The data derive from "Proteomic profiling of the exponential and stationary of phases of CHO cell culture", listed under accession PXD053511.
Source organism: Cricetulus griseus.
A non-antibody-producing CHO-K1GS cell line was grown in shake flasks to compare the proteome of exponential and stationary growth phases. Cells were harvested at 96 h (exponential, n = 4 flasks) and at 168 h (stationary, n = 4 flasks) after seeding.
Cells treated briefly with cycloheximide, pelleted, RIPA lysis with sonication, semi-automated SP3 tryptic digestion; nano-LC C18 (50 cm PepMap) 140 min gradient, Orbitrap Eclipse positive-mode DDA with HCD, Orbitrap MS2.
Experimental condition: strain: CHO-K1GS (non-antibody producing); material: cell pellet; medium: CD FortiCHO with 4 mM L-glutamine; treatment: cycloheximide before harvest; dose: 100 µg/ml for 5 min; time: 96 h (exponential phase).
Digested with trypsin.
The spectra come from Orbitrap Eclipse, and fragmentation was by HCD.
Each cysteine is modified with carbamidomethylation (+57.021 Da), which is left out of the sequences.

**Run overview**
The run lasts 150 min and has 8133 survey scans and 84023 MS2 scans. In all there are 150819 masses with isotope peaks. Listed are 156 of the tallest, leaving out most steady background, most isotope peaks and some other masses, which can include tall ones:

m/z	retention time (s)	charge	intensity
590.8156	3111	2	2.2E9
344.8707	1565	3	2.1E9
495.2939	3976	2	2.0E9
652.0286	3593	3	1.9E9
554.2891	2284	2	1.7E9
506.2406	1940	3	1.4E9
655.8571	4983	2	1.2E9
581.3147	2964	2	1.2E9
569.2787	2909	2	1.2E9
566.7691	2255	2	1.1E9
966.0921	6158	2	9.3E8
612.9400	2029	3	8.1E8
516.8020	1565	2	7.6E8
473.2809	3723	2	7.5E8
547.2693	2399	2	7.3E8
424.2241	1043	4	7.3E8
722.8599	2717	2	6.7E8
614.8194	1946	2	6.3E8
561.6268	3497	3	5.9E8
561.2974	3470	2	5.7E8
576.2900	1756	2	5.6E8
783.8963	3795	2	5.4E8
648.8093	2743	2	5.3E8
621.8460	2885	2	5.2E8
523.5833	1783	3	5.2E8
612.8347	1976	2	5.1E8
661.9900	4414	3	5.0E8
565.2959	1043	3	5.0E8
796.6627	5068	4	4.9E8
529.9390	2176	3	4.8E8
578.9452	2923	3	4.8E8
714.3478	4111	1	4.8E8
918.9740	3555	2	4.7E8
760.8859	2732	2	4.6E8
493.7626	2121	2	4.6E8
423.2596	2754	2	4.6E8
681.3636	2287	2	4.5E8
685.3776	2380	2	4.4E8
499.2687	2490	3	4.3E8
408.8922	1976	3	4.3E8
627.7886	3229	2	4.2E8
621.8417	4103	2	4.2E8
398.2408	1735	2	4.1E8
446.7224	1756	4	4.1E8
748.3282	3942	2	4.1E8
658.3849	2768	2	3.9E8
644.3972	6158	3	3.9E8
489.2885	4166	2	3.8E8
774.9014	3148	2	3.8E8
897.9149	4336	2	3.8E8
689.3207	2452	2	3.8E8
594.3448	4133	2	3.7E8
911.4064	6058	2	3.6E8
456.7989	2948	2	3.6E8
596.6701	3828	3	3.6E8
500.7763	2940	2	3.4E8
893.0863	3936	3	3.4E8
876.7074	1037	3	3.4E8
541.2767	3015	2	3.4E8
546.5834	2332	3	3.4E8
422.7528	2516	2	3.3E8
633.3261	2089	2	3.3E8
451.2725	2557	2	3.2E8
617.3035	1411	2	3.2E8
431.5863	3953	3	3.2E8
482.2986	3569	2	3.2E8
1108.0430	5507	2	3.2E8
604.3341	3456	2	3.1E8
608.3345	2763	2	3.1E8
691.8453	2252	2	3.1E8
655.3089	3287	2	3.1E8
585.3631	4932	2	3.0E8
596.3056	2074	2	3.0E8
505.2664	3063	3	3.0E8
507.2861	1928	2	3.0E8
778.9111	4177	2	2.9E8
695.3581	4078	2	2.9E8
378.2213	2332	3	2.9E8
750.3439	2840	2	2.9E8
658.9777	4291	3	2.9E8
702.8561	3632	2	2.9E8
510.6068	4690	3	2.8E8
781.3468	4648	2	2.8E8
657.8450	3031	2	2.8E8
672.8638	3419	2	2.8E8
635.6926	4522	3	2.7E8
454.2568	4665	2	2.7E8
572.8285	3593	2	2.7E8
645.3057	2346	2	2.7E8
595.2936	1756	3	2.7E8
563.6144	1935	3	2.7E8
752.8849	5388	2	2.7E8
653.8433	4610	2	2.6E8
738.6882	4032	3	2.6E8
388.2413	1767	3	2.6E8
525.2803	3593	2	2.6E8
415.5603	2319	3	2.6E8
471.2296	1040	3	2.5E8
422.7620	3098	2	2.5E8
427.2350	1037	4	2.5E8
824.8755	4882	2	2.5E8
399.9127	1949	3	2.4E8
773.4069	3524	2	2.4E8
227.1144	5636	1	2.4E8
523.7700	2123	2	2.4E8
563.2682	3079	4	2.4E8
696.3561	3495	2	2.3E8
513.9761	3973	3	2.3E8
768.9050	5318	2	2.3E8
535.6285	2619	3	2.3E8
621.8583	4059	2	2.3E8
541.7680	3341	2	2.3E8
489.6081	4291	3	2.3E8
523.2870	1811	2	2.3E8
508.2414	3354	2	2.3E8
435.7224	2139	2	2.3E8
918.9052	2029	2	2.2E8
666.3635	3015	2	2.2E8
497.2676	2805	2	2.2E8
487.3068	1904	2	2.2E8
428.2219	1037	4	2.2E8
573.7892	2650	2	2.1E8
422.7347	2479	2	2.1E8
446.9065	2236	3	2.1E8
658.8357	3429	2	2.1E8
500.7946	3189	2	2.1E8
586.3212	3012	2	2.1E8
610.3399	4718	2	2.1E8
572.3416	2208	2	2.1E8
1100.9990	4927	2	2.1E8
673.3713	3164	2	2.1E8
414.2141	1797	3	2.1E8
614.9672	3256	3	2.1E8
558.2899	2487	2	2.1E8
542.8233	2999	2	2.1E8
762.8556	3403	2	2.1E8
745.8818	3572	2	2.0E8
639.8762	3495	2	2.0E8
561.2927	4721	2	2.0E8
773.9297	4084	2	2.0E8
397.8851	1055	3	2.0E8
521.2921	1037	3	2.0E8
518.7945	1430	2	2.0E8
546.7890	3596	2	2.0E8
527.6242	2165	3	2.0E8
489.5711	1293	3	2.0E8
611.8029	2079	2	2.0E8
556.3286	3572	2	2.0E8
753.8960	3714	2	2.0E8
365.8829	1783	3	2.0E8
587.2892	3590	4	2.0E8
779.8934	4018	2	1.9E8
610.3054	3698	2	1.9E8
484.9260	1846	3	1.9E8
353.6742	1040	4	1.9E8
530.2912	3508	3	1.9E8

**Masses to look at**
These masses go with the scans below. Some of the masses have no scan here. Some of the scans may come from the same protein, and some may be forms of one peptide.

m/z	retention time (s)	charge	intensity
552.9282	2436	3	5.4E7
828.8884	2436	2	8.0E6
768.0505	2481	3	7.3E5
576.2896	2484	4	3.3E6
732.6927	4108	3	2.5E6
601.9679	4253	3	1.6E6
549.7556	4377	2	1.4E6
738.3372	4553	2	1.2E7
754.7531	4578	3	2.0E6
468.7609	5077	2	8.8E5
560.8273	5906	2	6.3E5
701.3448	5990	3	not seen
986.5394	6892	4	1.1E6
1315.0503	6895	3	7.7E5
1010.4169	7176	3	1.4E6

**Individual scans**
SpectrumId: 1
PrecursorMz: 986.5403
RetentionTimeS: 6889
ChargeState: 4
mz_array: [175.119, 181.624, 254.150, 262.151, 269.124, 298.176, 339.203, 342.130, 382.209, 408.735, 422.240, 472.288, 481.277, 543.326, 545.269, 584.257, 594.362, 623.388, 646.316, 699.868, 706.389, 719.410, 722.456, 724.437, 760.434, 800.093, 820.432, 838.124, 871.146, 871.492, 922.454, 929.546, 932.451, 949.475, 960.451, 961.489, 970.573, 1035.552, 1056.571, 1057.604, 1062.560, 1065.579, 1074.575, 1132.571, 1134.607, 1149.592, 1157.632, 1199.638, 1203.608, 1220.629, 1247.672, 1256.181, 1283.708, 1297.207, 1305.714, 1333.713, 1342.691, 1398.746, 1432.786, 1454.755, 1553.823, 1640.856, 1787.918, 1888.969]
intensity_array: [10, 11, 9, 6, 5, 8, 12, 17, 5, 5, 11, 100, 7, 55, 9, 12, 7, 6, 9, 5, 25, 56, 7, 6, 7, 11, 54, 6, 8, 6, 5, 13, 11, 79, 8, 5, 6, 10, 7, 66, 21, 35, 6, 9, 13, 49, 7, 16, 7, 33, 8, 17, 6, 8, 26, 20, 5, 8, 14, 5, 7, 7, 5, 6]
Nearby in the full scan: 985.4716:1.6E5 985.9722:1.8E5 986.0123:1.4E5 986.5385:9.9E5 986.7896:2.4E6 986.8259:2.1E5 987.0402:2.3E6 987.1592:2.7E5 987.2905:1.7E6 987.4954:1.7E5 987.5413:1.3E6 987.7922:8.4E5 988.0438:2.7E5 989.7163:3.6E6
Peptide call: TPVPPAGVPLQPEDLEFTKLPNGLVIASLENYAPLSR
P(correct): 99%
Alternatives: n/a
Peak assignments: 175.119: y(1); 254.150: int. GVP; 262.151: y(2); 269.124: int. PNG; 298.176: b(3); 339.203: int. PLQ; 342.130: int. PED; 382.209: int. LPNG; 422.240: int. PPAGV; 472.288: y(4); 481.277: int. PNGLV; 543.326: y(5); 584.257: int. PEDLE; 594.362: int. PNGLVI; 706.389: y(6); 719.410: b(8); 820.432: y(7); 929.546: b(10); 932.451: y(8)-17; 949.475: y(8); 1056.571: b(20)-18^2; 1057.604: b(11); 1062.560: y(9); 1065.579: b(20)^2; 1132.571: y(10)-17; 1149.592: y(10); 1199.638: b(23)^2; 1203.608: y(11)-17; 1220.629: y(11); 1247.672: b(24)-17^2; 1256.181: b(24)^2; 1283.708: b(13); 1297.207: b(25)-17^2; 1305.714: b(25)^2; 1333.713: y(12); 1432.786: y(13); 1640.856: b(16); 1787.918: b(17); 1888.969: b(18)

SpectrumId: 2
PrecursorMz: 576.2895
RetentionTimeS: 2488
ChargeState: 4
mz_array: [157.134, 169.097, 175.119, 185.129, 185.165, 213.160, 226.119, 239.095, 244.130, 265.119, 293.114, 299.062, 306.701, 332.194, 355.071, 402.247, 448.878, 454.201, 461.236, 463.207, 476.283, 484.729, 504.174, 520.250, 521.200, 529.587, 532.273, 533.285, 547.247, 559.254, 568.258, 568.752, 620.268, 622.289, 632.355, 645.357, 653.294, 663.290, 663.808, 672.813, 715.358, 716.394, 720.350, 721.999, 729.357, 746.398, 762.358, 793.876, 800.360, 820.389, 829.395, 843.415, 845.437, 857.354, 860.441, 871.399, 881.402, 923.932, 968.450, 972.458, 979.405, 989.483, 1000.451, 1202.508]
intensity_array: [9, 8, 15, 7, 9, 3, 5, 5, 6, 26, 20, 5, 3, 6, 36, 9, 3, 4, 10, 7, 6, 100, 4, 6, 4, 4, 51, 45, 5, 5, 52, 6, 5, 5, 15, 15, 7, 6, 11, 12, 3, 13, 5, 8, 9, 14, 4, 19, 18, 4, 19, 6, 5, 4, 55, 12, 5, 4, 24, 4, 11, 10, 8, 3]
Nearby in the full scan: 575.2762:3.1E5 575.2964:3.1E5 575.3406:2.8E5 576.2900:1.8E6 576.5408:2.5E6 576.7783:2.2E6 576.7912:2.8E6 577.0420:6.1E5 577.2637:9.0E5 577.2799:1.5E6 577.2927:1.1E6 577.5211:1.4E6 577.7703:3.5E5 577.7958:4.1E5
Peptide call: IVDKPGDHDHETLEAIAENAK
P(correct): 99%
Alternatives: n/a
Peak assignments: 185.165: a(2); 213.160: b(2); 332.194: y(3); 448.878: b(12)^3; 461.236: y(4); 529.587: b(14)^3; 532.273: y(5); 622.289: b(11)^2; 645.357: y(6); 663.808: b(12)-18^2; 672.813: b(12)^2; 716.394: y(7); 720.350: b(13)-18^2; 729.357: b(13)^2; 793.876: b(14)^2; 820.389: b(15)-18^2; 829.395: b(15)^2; 845.437: y(8); 923.932: y(17)^2
Another precursor seems to contribute: IAPAFSSMSNK (2+), giving 185.129: b(2); 653.294: y(6); 800.360: y(7); 871.399: y(8); 968.450: y(9)

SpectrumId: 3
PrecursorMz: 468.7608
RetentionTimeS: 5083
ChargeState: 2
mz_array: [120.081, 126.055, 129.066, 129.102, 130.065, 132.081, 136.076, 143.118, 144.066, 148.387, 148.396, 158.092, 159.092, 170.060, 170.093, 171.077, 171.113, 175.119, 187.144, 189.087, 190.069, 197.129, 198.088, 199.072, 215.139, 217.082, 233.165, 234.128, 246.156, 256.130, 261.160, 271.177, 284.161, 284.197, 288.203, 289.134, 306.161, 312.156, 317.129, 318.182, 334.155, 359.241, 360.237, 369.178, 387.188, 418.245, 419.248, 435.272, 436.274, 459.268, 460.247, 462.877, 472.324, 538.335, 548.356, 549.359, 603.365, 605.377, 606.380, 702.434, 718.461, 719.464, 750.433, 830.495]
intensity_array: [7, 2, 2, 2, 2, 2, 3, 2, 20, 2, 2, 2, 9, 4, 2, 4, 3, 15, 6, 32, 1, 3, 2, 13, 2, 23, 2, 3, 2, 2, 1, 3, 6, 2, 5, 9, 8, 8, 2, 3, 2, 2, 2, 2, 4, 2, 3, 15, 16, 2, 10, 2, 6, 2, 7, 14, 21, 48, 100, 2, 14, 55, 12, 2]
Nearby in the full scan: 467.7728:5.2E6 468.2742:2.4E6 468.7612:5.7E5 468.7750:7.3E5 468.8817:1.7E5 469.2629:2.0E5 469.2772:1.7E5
Peptide call: WFMILAR
P(correct): 99%
Alternatives: n/a
Peak assignments: 120.081: F immonium; 158.092: y(1)-17; 159.092: W immonium; 175.119: y(1); 246.156: y(2); 306.161: a(2); 334.155: b(2); 359.241: y(3); 460.247: prec-17^2; 472.324: y(4); 603.365: y(5); 750.433: y(6)
Another precursor seems to contribute: DTLGLFLR (2+), giving 217.082: b(2); 288.203: y(2); 387.188: b(4); 435.272: y(3); 548.356: y(4); 605.377: y(5); 718.461: y(6)

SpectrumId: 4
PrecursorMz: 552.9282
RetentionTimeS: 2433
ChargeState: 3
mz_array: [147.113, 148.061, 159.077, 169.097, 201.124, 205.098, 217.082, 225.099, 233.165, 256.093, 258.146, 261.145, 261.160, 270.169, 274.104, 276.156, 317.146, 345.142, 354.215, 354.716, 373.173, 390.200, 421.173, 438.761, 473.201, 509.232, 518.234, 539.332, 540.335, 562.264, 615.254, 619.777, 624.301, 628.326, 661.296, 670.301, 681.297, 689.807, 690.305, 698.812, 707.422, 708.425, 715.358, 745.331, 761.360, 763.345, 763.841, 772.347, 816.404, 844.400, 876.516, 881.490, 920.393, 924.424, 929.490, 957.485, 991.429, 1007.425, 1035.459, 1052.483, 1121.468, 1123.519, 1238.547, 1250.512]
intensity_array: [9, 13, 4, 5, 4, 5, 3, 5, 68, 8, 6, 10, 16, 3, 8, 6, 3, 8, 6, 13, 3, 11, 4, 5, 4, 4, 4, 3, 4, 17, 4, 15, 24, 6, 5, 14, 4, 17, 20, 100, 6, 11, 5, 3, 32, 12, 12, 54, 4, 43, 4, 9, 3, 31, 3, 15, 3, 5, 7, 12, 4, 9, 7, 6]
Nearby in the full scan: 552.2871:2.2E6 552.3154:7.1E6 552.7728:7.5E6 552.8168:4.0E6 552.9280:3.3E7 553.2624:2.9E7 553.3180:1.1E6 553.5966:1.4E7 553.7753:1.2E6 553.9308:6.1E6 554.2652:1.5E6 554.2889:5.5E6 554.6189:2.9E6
Peptide call: IFGTDAQYHAYNEK
P(correct): 99%
Alternatives: n/a
Peak assignments: 147.113: y(1); 159.077: int. GT; 205.098: int. FG; 217.082: int. TD; 233.165: a(2); 256.093: int. GTD-18; 258.146: y(2)-18; 261.160: b(2); 274.104: int. GTD; 276.156: y(2); 345.142: int. GTDA; 373.173: y(3)-17; 390.200: y(3); 421.173: int. FGTD; 518.234: y(8)-17^2; 562.264: y(9)^2; 619.777: y(10)^2; 624.301: y(5); 661.296: y(11)-18^2; 670.301: y(11)^2; 689.807: y(12)-18^2; 690.305: y(12)-17^2; 698.812: y(12)^2; 761.360: y(6); 763.345: y(13)-18^2; 763.841: y(13)-17^2; 772.347: y(13)^2; 924.424: y(7); 1035.459: y(8)-17; 1052.483: y(8); 1123.519: y(9); 1238.547: y(10)
Another precursor seems to contribute: RPCTLSELE (2+), giving 148.061: y(1); 261.145: y(2); 628.326: b(5); 715.358: b(6); 844.400: b(7); 957.485: b(8)

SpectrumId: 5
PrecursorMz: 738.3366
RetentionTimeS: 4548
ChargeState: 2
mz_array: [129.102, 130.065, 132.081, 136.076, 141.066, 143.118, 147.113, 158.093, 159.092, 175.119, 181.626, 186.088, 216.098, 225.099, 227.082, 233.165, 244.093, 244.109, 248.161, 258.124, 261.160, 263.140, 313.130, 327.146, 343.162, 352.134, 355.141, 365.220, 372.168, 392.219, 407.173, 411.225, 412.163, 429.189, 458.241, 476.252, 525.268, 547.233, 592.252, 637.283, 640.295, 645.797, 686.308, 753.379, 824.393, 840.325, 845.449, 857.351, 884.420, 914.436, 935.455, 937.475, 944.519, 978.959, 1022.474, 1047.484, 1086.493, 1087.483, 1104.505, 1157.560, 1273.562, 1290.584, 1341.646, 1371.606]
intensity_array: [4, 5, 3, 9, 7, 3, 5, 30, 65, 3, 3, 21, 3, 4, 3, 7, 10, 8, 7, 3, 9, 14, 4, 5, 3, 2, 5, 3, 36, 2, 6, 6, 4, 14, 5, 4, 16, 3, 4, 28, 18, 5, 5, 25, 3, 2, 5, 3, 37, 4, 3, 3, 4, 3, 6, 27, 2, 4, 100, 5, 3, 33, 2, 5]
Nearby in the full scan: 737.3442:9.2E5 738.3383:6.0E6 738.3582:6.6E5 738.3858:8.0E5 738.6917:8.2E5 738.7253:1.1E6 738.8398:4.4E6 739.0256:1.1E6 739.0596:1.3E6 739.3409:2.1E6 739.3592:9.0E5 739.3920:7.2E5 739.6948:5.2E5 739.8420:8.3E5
Peptide call: NAWGYMLDNYTK
P(correct): 99%
Alternatives: n/a
Peak assignments: 129.102: y(1)-18; 136.076: Y immonium; 147.113: y(1); 158.093: a(2); 159.092: W immonium; 186.088: b(2); 244.109: int. WG; 248.161: y(2); 258.124: int. AW; 343.162: int. LDN; 352.134: int. GYM; 355.141: b(3)-17; 372.168: b(3); 407.173: int. WGY; 411.225: y(3); 412.163: b(4)-17; 429.189: b(4); 525.268: y(4); 592.252: b(5); 637.283: y(10)-17^2; 640.295: y(5); 645.797: y(10)^2; 753.379: y(6); 884.420: y(7); 1047.484: y(8); 1086.493: y(9)-18; 1087.483: y(9)-17; 1104.505: y(9); 1273.562: y(10)-17; 1290.584: y(10)
Another precursor seems to contribute: VGSHITGGDIYGIVNENSLIR (3+), giving 175.119: y(1); 824.393: b(9); 845.449: y(7); 937.475: b(10); 944.519: y(8); 1157.560: b(12)

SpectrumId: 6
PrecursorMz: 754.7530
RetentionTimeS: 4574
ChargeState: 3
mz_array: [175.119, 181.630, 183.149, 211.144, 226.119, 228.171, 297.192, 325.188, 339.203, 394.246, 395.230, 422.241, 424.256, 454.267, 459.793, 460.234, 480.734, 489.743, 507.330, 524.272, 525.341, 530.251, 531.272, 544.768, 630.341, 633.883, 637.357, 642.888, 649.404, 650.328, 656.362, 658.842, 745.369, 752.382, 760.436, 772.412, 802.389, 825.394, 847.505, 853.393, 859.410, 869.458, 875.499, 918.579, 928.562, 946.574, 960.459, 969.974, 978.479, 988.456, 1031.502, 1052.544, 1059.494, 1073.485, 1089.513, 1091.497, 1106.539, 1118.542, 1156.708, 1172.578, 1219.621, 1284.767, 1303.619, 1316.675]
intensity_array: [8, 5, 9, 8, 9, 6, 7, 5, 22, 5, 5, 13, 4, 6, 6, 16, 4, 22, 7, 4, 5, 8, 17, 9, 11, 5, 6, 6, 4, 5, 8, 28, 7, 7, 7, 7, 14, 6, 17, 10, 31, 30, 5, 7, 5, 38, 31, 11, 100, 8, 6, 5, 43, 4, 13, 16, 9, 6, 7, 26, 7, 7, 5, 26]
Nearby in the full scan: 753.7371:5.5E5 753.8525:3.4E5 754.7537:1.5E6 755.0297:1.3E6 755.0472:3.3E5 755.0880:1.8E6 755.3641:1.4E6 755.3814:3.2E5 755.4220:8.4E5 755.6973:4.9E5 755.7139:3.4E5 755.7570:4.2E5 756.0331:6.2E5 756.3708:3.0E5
Peptide call: VKTPVPPAGVPLQPEDLEFTK
P(correct): 99%
Alternatives: n/a
Peak assignments: 211.144: b(2)-17; 226.119: int. QP; 228.171: b(2); 325.188: int. PAGV; 339.203: int. PLQ; 395.230: y(3); 422.241: int. PPAGV; 424.256: b(9)^2; 480.734: y(8)-18^2; 489.743: y(8)^2; 507.330: b(5)-18; 524.272: y(4); 525.341: b(5); 544.768: y(9)-18^2; 633.883: b(13)-18^2; 637.357: y(5); 642.888: b(13)^2; 650.328: y(11)-17^2; 658.842: y(11)^2; 752.382: y(6); 772.412: y(14)^2; 847.505: b(9); 869.458: y(16)^2; 918.579: a(10); 928.562: b(10)-18; 946.574: b(10); 978.479: y(8); 1089.513: y(9)-17; 1106.539: y(9); 1156.708: b(12); 1219.621: y(10); 1284.767: b(13); 1316.675: y(11)

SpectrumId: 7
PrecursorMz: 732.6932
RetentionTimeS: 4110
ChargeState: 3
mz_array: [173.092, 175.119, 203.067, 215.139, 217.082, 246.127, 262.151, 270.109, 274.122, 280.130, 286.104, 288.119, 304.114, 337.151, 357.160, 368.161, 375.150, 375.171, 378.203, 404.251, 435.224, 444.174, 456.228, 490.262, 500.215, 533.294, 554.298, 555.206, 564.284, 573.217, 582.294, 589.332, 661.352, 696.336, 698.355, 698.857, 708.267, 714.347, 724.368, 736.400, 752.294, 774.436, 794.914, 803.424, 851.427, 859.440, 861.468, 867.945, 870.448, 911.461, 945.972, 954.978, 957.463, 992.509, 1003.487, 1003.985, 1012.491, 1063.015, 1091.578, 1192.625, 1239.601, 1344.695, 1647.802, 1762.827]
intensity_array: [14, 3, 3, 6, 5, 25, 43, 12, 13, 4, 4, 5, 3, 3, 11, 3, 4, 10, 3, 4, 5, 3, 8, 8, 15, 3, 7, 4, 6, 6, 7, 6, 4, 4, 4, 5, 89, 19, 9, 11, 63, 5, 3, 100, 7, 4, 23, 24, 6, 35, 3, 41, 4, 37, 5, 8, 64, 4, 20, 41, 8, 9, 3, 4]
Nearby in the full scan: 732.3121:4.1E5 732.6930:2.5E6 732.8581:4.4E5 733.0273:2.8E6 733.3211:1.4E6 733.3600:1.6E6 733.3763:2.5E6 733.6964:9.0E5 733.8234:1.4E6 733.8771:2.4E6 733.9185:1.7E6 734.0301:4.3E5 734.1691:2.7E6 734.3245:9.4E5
Peptide call: ATDSSEPLRPYQDFVIDSR
P(correct): 99%
Alternatives: n/a
Peak assignments: 173.092: b(2); 175.119: y(1); 203.067: int. DS; 217.082: int. TD; 262.151: y(2); 270.109: b(3)-18; 286.104: int. TDS-18; 288.119: b(3); 304.114: int. TDS; 375.150: b(4); 444.174: b(5)-18; 490.262: y(4); 573.217: b(6)-18; 589.332: y(5); 698.355: y(11)^2; 698.857: y(11)^2 M+1; 736.400: y(6); 794.914: y(13)-17^2; 803.424: y(13)^2; 851.427: y(7); 859.440: y(14)-17^2; 867.945: y(14)^2; 911.461: y(15)^2; 945.972: y(16)-18^2; 954.978: y(16)^2; 957.463: b(9); 1003.487: y(17)-18^2; 1003.985: y(17)-17^2; 1012.491: y(17)^2; 1063.015: y(18)^2; 1239.601: y(10)
Another precursor seems to contribute: CLTVMSLQESGLK (2+), giving 274.122: b(2); 375.171: b(3); 404.251: y(4); 533.294: y(5); 661.352: y(6); 774.436: y(7); 861.468: y(8); 992.509: y(9); 1091.578: y(10); 1192.625: y(11)

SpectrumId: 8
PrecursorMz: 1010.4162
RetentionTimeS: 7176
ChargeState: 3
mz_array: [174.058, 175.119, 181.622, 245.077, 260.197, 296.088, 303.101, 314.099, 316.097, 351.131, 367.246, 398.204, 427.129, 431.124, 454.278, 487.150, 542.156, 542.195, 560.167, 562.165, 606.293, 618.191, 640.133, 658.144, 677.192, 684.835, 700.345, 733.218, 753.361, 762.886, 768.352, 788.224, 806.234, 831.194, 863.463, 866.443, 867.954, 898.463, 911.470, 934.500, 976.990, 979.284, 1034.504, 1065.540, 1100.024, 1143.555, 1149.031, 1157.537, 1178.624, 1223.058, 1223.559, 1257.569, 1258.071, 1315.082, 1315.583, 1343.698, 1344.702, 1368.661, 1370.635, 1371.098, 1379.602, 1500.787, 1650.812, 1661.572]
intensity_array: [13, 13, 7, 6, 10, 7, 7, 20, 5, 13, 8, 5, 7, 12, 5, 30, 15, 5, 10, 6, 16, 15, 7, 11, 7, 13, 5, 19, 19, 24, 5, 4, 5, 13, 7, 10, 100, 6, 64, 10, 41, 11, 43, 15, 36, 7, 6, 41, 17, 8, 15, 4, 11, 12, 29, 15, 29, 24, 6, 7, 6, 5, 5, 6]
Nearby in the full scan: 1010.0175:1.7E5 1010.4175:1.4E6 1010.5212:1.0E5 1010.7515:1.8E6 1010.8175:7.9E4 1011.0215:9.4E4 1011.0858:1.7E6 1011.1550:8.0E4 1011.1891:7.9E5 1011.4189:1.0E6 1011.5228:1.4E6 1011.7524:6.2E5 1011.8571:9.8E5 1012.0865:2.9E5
Peptide call: none found
A peptide near this m/z would explain some peaks: QVSDNQLLLQELGSGDGVIMAFDNVLQK (3+), giving 863.463: y(7); 898.463: b(8); 934.500: y(8); 1065.540: y(9); 1178.624: y(10); 1650.812: y(16)

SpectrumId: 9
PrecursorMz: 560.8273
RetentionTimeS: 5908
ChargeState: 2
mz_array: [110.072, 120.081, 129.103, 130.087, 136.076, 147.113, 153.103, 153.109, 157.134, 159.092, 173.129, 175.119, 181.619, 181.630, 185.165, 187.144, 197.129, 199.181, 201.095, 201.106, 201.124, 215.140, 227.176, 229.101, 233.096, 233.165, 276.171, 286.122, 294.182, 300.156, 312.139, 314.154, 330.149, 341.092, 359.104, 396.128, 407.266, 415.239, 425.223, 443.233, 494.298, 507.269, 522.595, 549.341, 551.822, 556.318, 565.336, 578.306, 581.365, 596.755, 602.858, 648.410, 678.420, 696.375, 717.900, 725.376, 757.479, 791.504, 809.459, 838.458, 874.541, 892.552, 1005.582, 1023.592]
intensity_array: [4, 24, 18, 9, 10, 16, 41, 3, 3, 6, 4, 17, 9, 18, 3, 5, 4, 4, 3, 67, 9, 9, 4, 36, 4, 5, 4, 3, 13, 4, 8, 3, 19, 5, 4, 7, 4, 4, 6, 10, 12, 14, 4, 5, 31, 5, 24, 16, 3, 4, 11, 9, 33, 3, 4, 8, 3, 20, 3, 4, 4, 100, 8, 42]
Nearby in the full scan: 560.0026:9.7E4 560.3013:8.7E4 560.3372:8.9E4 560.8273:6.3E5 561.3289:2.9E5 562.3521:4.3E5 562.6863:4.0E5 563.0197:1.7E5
Peptide call: PMTLLASLFK
P(correct): 99%
Alternatives: n/a
Peak assignments: 120.081: F immonium; 129.103: y(1)-18; 130.087: y(1)-17; 147.113: y(1); 173.129: int. SL-28; 187.144: int. TL-28; 197.129: int. TL-18; 199.181: int. LL-28; 201.106: a(2); 201.124: int. SL; 215.140: int. TL; 227.176: int. LL; 229.101: b(2); 233.096: int. MT; 276.171: y(2)-18; 294.182: y(2); 312.139: b(3)-18; 330.149: b(3); 407.266: y(3); 415.239: a(4); 425.223: b(4)-18; 443.233: b(4); 494.298: y(4); 551.822: prec-18^2; 556.318: b(5); 565.336: y(5); 678.420: y(6); 696.375: b(7)-18; 791.504: y(7); 809.459: b(8)-18; 874.541: y(8)-18; 892.552: y(8); 1005.582: y(9)-18; 1023.592: y(9)

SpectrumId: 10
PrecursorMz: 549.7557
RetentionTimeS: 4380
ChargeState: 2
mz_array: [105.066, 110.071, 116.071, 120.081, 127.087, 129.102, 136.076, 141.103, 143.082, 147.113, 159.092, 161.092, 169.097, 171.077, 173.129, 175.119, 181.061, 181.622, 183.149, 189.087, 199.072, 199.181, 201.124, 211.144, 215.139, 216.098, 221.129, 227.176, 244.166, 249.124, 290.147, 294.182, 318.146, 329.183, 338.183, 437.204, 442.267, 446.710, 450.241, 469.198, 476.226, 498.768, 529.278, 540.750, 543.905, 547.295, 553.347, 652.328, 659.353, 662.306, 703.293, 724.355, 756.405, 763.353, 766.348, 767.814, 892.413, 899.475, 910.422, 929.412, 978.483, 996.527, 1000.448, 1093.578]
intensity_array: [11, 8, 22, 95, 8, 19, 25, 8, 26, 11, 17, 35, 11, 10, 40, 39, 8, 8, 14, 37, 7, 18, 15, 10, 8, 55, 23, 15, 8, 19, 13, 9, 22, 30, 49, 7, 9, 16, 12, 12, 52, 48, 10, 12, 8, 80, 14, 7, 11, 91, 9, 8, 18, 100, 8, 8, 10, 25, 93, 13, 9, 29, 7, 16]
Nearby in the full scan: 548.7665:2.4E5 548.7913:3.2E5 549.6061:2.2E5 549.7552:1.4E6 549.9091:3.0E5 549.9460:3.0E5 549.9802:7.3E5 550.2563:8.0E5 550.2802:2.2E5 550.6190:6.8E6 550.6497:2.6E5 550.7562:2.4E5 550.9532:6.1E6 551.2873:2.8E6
Peptide call: STFTWWDR
P(correct): 99%
Alternatives: n/a
Peak assignments: 120.081: F immonium; 159.092: W immonium; 161.092: a(2); 171.077: b(2)-18; 175.119: y(1); 189.087: b(2); 221.129: int. TF-28; 249.124: int. TF; 290.147: y(2); 318.146: b(3)-18; 437.204: b(4); 446.710: y(6)-18^2; 476.226: y(3); 540.750: prec-18^2; 662.306: y(4); 763.353: y(5); 892.413: y(6)-18; 910.422: y(6)

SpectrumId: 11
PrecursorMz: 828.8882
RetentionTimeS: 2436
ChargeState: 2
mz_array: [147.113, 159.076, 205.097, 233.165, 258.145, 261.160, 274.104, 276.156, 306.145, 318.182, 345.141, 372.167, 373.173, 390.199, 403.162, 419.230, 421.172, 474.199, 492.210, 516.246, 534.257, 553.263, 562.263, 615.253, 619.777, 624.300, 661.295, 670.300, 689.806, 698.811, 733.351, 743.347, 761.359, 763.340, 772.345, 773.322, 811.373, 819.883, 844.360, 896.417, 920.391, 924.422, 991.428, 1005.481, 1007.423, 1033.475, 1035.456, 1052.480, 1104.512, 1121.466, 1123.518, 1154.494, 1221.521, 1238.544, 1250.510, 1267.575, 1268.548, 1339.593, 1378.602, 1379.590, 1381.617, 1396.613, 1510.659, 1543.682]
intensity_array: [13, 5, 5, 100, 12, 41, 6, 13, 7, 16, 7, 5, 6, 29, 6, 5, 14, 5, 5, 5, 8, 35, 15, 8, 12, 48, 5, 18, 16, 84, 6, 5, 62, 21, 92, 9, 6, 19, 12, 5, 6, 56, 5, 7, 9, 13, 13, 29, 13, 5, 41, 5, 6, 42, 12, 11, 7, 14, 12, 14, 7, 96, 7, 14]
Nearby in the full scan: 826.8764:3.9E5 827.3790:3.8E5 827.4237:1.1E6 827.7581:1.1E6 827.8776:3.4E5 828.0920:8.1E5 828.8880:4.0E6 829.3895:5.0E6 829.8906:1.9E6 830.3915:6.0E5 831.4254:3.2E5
Same neutral mass as scan 4, in a different charge state and at about the same time. The peaks in common include scan 4's y(8), y(9), y(9)^2, y(10), y(10)^2, y(11)^2, y(12)^2 and y(13)^2.
Peptide call: IFGTDAQYHAYNEK
P(correct): 99%
Alternatives: n/a
Peak assignments: 147.113: y(1); 159.076: int. GT; 205.097: int. FG; 233.165: a(2); 258.145: y(2)-18; 261.160: b(2); 274.104: int. GTD; 276.156: y(2); 306.145: int. FGT; 318.182: b(3); 345.141: int. GTDA; 372.167: int. YHA; 373.173: y(3)-17; 390.199: y(3); 419.230: b(4); 421.172: int. FGTD; 516.246: b(5)-18; 534.257: b(5); 553.263: y(4); 562.263: y(9)^2; 619.777: y(10)^2; 624.300: y(5); 661.295: y(11)-18^2; 670.300: y(11)^2; 689.806: y(12)-18^2; 698.811: y(12)^2; 733.351: b(7); 743.347: y(6)-18; 761.359: y(6); 763.340: y(13)-18^2; 772.345: y(13)^2; 819.883: prec-18^2; 896.417: b(8); 924.422: y(7); 1005.481: a(9); 1033.475: b(9); 1035.456: y(8)-17; 1052.480: y(8); 1104.512: b(10); 1123.518: y(9); 1221.521: y(10)-17; 1238.544: y(10); 1267.575: b(11); 1339.593: y(11); 1378.602: y(12)-18; 1379.590: y(12)-17; 1381.617: b(12); 1396.613: y(12); 1510.659: b(13); 1543.682: y(13)

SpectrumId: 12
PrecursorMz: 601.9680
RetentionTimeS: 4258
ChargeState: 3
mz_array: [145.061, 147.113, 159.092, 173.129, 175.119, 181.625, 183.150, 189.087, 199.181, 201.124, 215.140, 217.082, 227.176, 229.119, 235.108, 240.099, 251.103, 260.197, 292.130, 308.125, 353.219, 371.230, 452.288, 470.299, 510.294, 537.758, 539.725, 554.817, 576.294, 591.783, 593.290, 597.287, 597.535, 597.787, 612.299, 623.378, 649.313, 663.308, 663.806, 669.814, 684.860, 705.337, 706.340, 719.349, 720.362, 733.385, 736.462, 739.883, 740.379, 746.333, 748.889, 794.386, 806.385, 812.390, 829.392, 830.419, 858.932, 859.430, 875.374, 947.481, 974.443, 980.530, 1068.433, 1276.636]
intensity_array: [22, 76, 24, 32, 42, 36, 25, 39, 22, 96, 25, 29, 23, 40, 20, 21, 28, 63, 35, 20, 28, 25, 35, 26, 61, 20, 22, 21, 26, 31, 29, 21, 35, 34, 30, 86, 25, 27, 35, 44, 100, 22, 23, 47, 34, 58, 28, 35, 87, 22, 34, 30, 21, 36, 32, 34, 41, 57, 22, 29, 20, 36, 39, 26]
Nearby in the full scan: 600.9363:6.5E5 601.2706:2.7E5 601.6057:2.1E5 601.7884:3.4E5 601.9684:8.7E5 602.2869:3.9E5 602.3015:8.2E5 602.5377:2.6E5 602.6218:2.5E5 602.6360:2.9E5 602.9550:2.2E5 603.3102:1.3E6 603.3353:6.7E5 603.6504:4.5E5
Peptide call: SGYQMEKDELLSYIK
P(correct): 99%
Alternatives: n/a
Peak assignments: 145.061: b(2); 147.113: y(1); 260.197: y(2); 308.125: b(3); 510.294: y(4); 554.817: y(9)^2; 623.378: y(5); 684.860: y(11)^2; 736.462: y(6); 739.883: y(12)-18^2; 740.379: y(12)-17^2; 748.889: y(12)^2; 829.392: b(14)^2; 830.419: y(13)^2; 858.932: y(14)^2; 859.430: y(14)^2 M+1; 980.530: y(8); 1068.433: b(9)

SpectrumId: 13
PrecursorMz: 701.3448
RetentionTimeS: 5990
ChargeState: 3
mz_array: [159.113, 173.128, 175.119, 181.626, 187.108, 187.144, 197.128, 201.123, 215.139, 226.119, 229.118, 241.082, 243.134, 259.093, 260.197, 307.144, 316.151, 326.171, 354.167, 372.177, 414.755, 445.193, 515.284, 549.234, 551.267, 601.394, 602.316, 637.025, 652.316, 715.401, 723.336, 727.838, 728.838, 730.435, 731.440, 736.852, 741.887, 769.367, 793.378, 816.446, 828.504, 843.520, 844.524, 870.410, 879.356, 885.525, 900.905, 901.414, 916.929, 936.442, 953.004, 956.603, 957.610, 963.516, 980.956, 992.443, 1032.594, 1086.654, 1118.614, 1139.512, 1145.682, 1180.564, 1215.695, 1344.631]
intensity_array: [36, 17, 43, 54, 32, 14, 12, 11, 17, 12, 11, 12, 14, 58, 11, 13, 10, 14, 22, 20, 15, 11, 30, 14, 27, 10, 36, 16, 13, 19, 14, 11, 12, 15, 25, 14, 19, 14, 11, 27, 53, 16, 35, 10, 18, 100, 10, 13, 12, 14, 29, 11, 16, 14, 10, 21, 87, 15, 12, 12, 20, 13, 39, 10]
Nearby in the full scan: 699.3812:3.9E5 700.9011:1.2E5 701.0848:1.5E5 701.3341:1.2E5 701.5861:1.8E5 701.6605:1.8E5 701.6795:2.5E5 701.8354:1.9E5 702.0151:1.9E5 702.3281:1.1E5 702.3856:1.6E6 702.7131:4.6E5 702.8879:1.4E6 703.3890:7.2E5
Peptide call: DKPMYDEIFFTLSPVDGK
P(correct): 90%
Alternatives: n/a
Peak assignments: 187.108: y(2)-17; 226.119: b(2)-18; 515.284: y(5); 602.316: y(6); 715.401: y(7); 816.446: y(8); 879.356: b(7); 963.516: y(9); 992.443: b(8); 1139.512: b(9)
Another precursor seems to contribute: SVEELLEVELLK (2+), giving 260.197: y(2); 316.151: b(3); 445.193: b(4); 601.394: y(5); 730.435: y(6); 843.520: y(7); 956.603: y(8)

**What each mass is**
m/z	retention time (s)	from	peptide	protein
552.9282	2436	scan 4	IFGTDAQYHAYNEK	Msmo1
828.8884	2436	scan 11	IFGTDAQYHAYNEK	Msmo1
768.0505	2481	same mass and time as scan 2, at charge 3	IVDKPGDHDHETLEAIAENAK	Trnt1
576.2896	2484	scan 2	IVDKPGDHDHETLEAIAENAK	Trnt1
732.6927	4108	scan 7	ATDSSEPLRPYQDFVIDSR	Trnt1
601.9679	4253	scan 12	SGYQMEKDELLSYIK	Trnt1
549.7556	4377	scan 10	STFTWWDR	Msmo1
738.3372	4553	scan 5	NAWGYMLDNYTK	Msmo1
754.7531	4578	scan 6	VKTPVPPAGVPLQPEDLEFTK	Cytochrome b-c1 complex subunit 2, mitochondrial (G3IGA2)
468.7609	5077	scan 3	WFMILAR	Msmo1
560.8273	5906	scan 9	PMTLLASLFK	Trnt1
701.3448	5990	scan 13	DKPMYDEIFFTLSPVDGK	Ehd3
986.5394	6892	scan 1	TPVPPAGVPLQPEDLEFTKLPNGLVIASLENYAPLSR	Cytochrome b-c1 complex subunit 2, mitochondrial (G3IGA2)
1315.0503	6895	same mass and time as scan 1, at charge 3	TPVPPAGVPLQPEDLEFTKLPNGLVIASLENYAPLSR	Cytochrome b-c1 complex subunit 2, mitochondrial (G3IGA2)
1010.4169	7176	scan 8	unknown	-

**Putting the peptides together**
- Scans 1 and 6: 2 peptides of Cytochrome b-c1 complex subunit 2, mitochondrial (LOC100750822, G3IGA2). These scans cover residues 22-60 of its 453 residues.
- Scans 2, 7, 9 and 12: 4 peptides of CCA tRNA nucleotidyltransferase 1, mitochondrial (Trnt1, G3H337). These scans cover residues 208-228, 292-301, 336-354 and 418-432 of its 434 residues.
- Scans 3, 4, 5, 10 and 11: 4 peptides of Methylsterol monooxygenase 1 isoform X1 (Msmo1, A0A3L7IEU5). These scans cover residues 35-46, 135-141 and 263-284 of its 292 residues.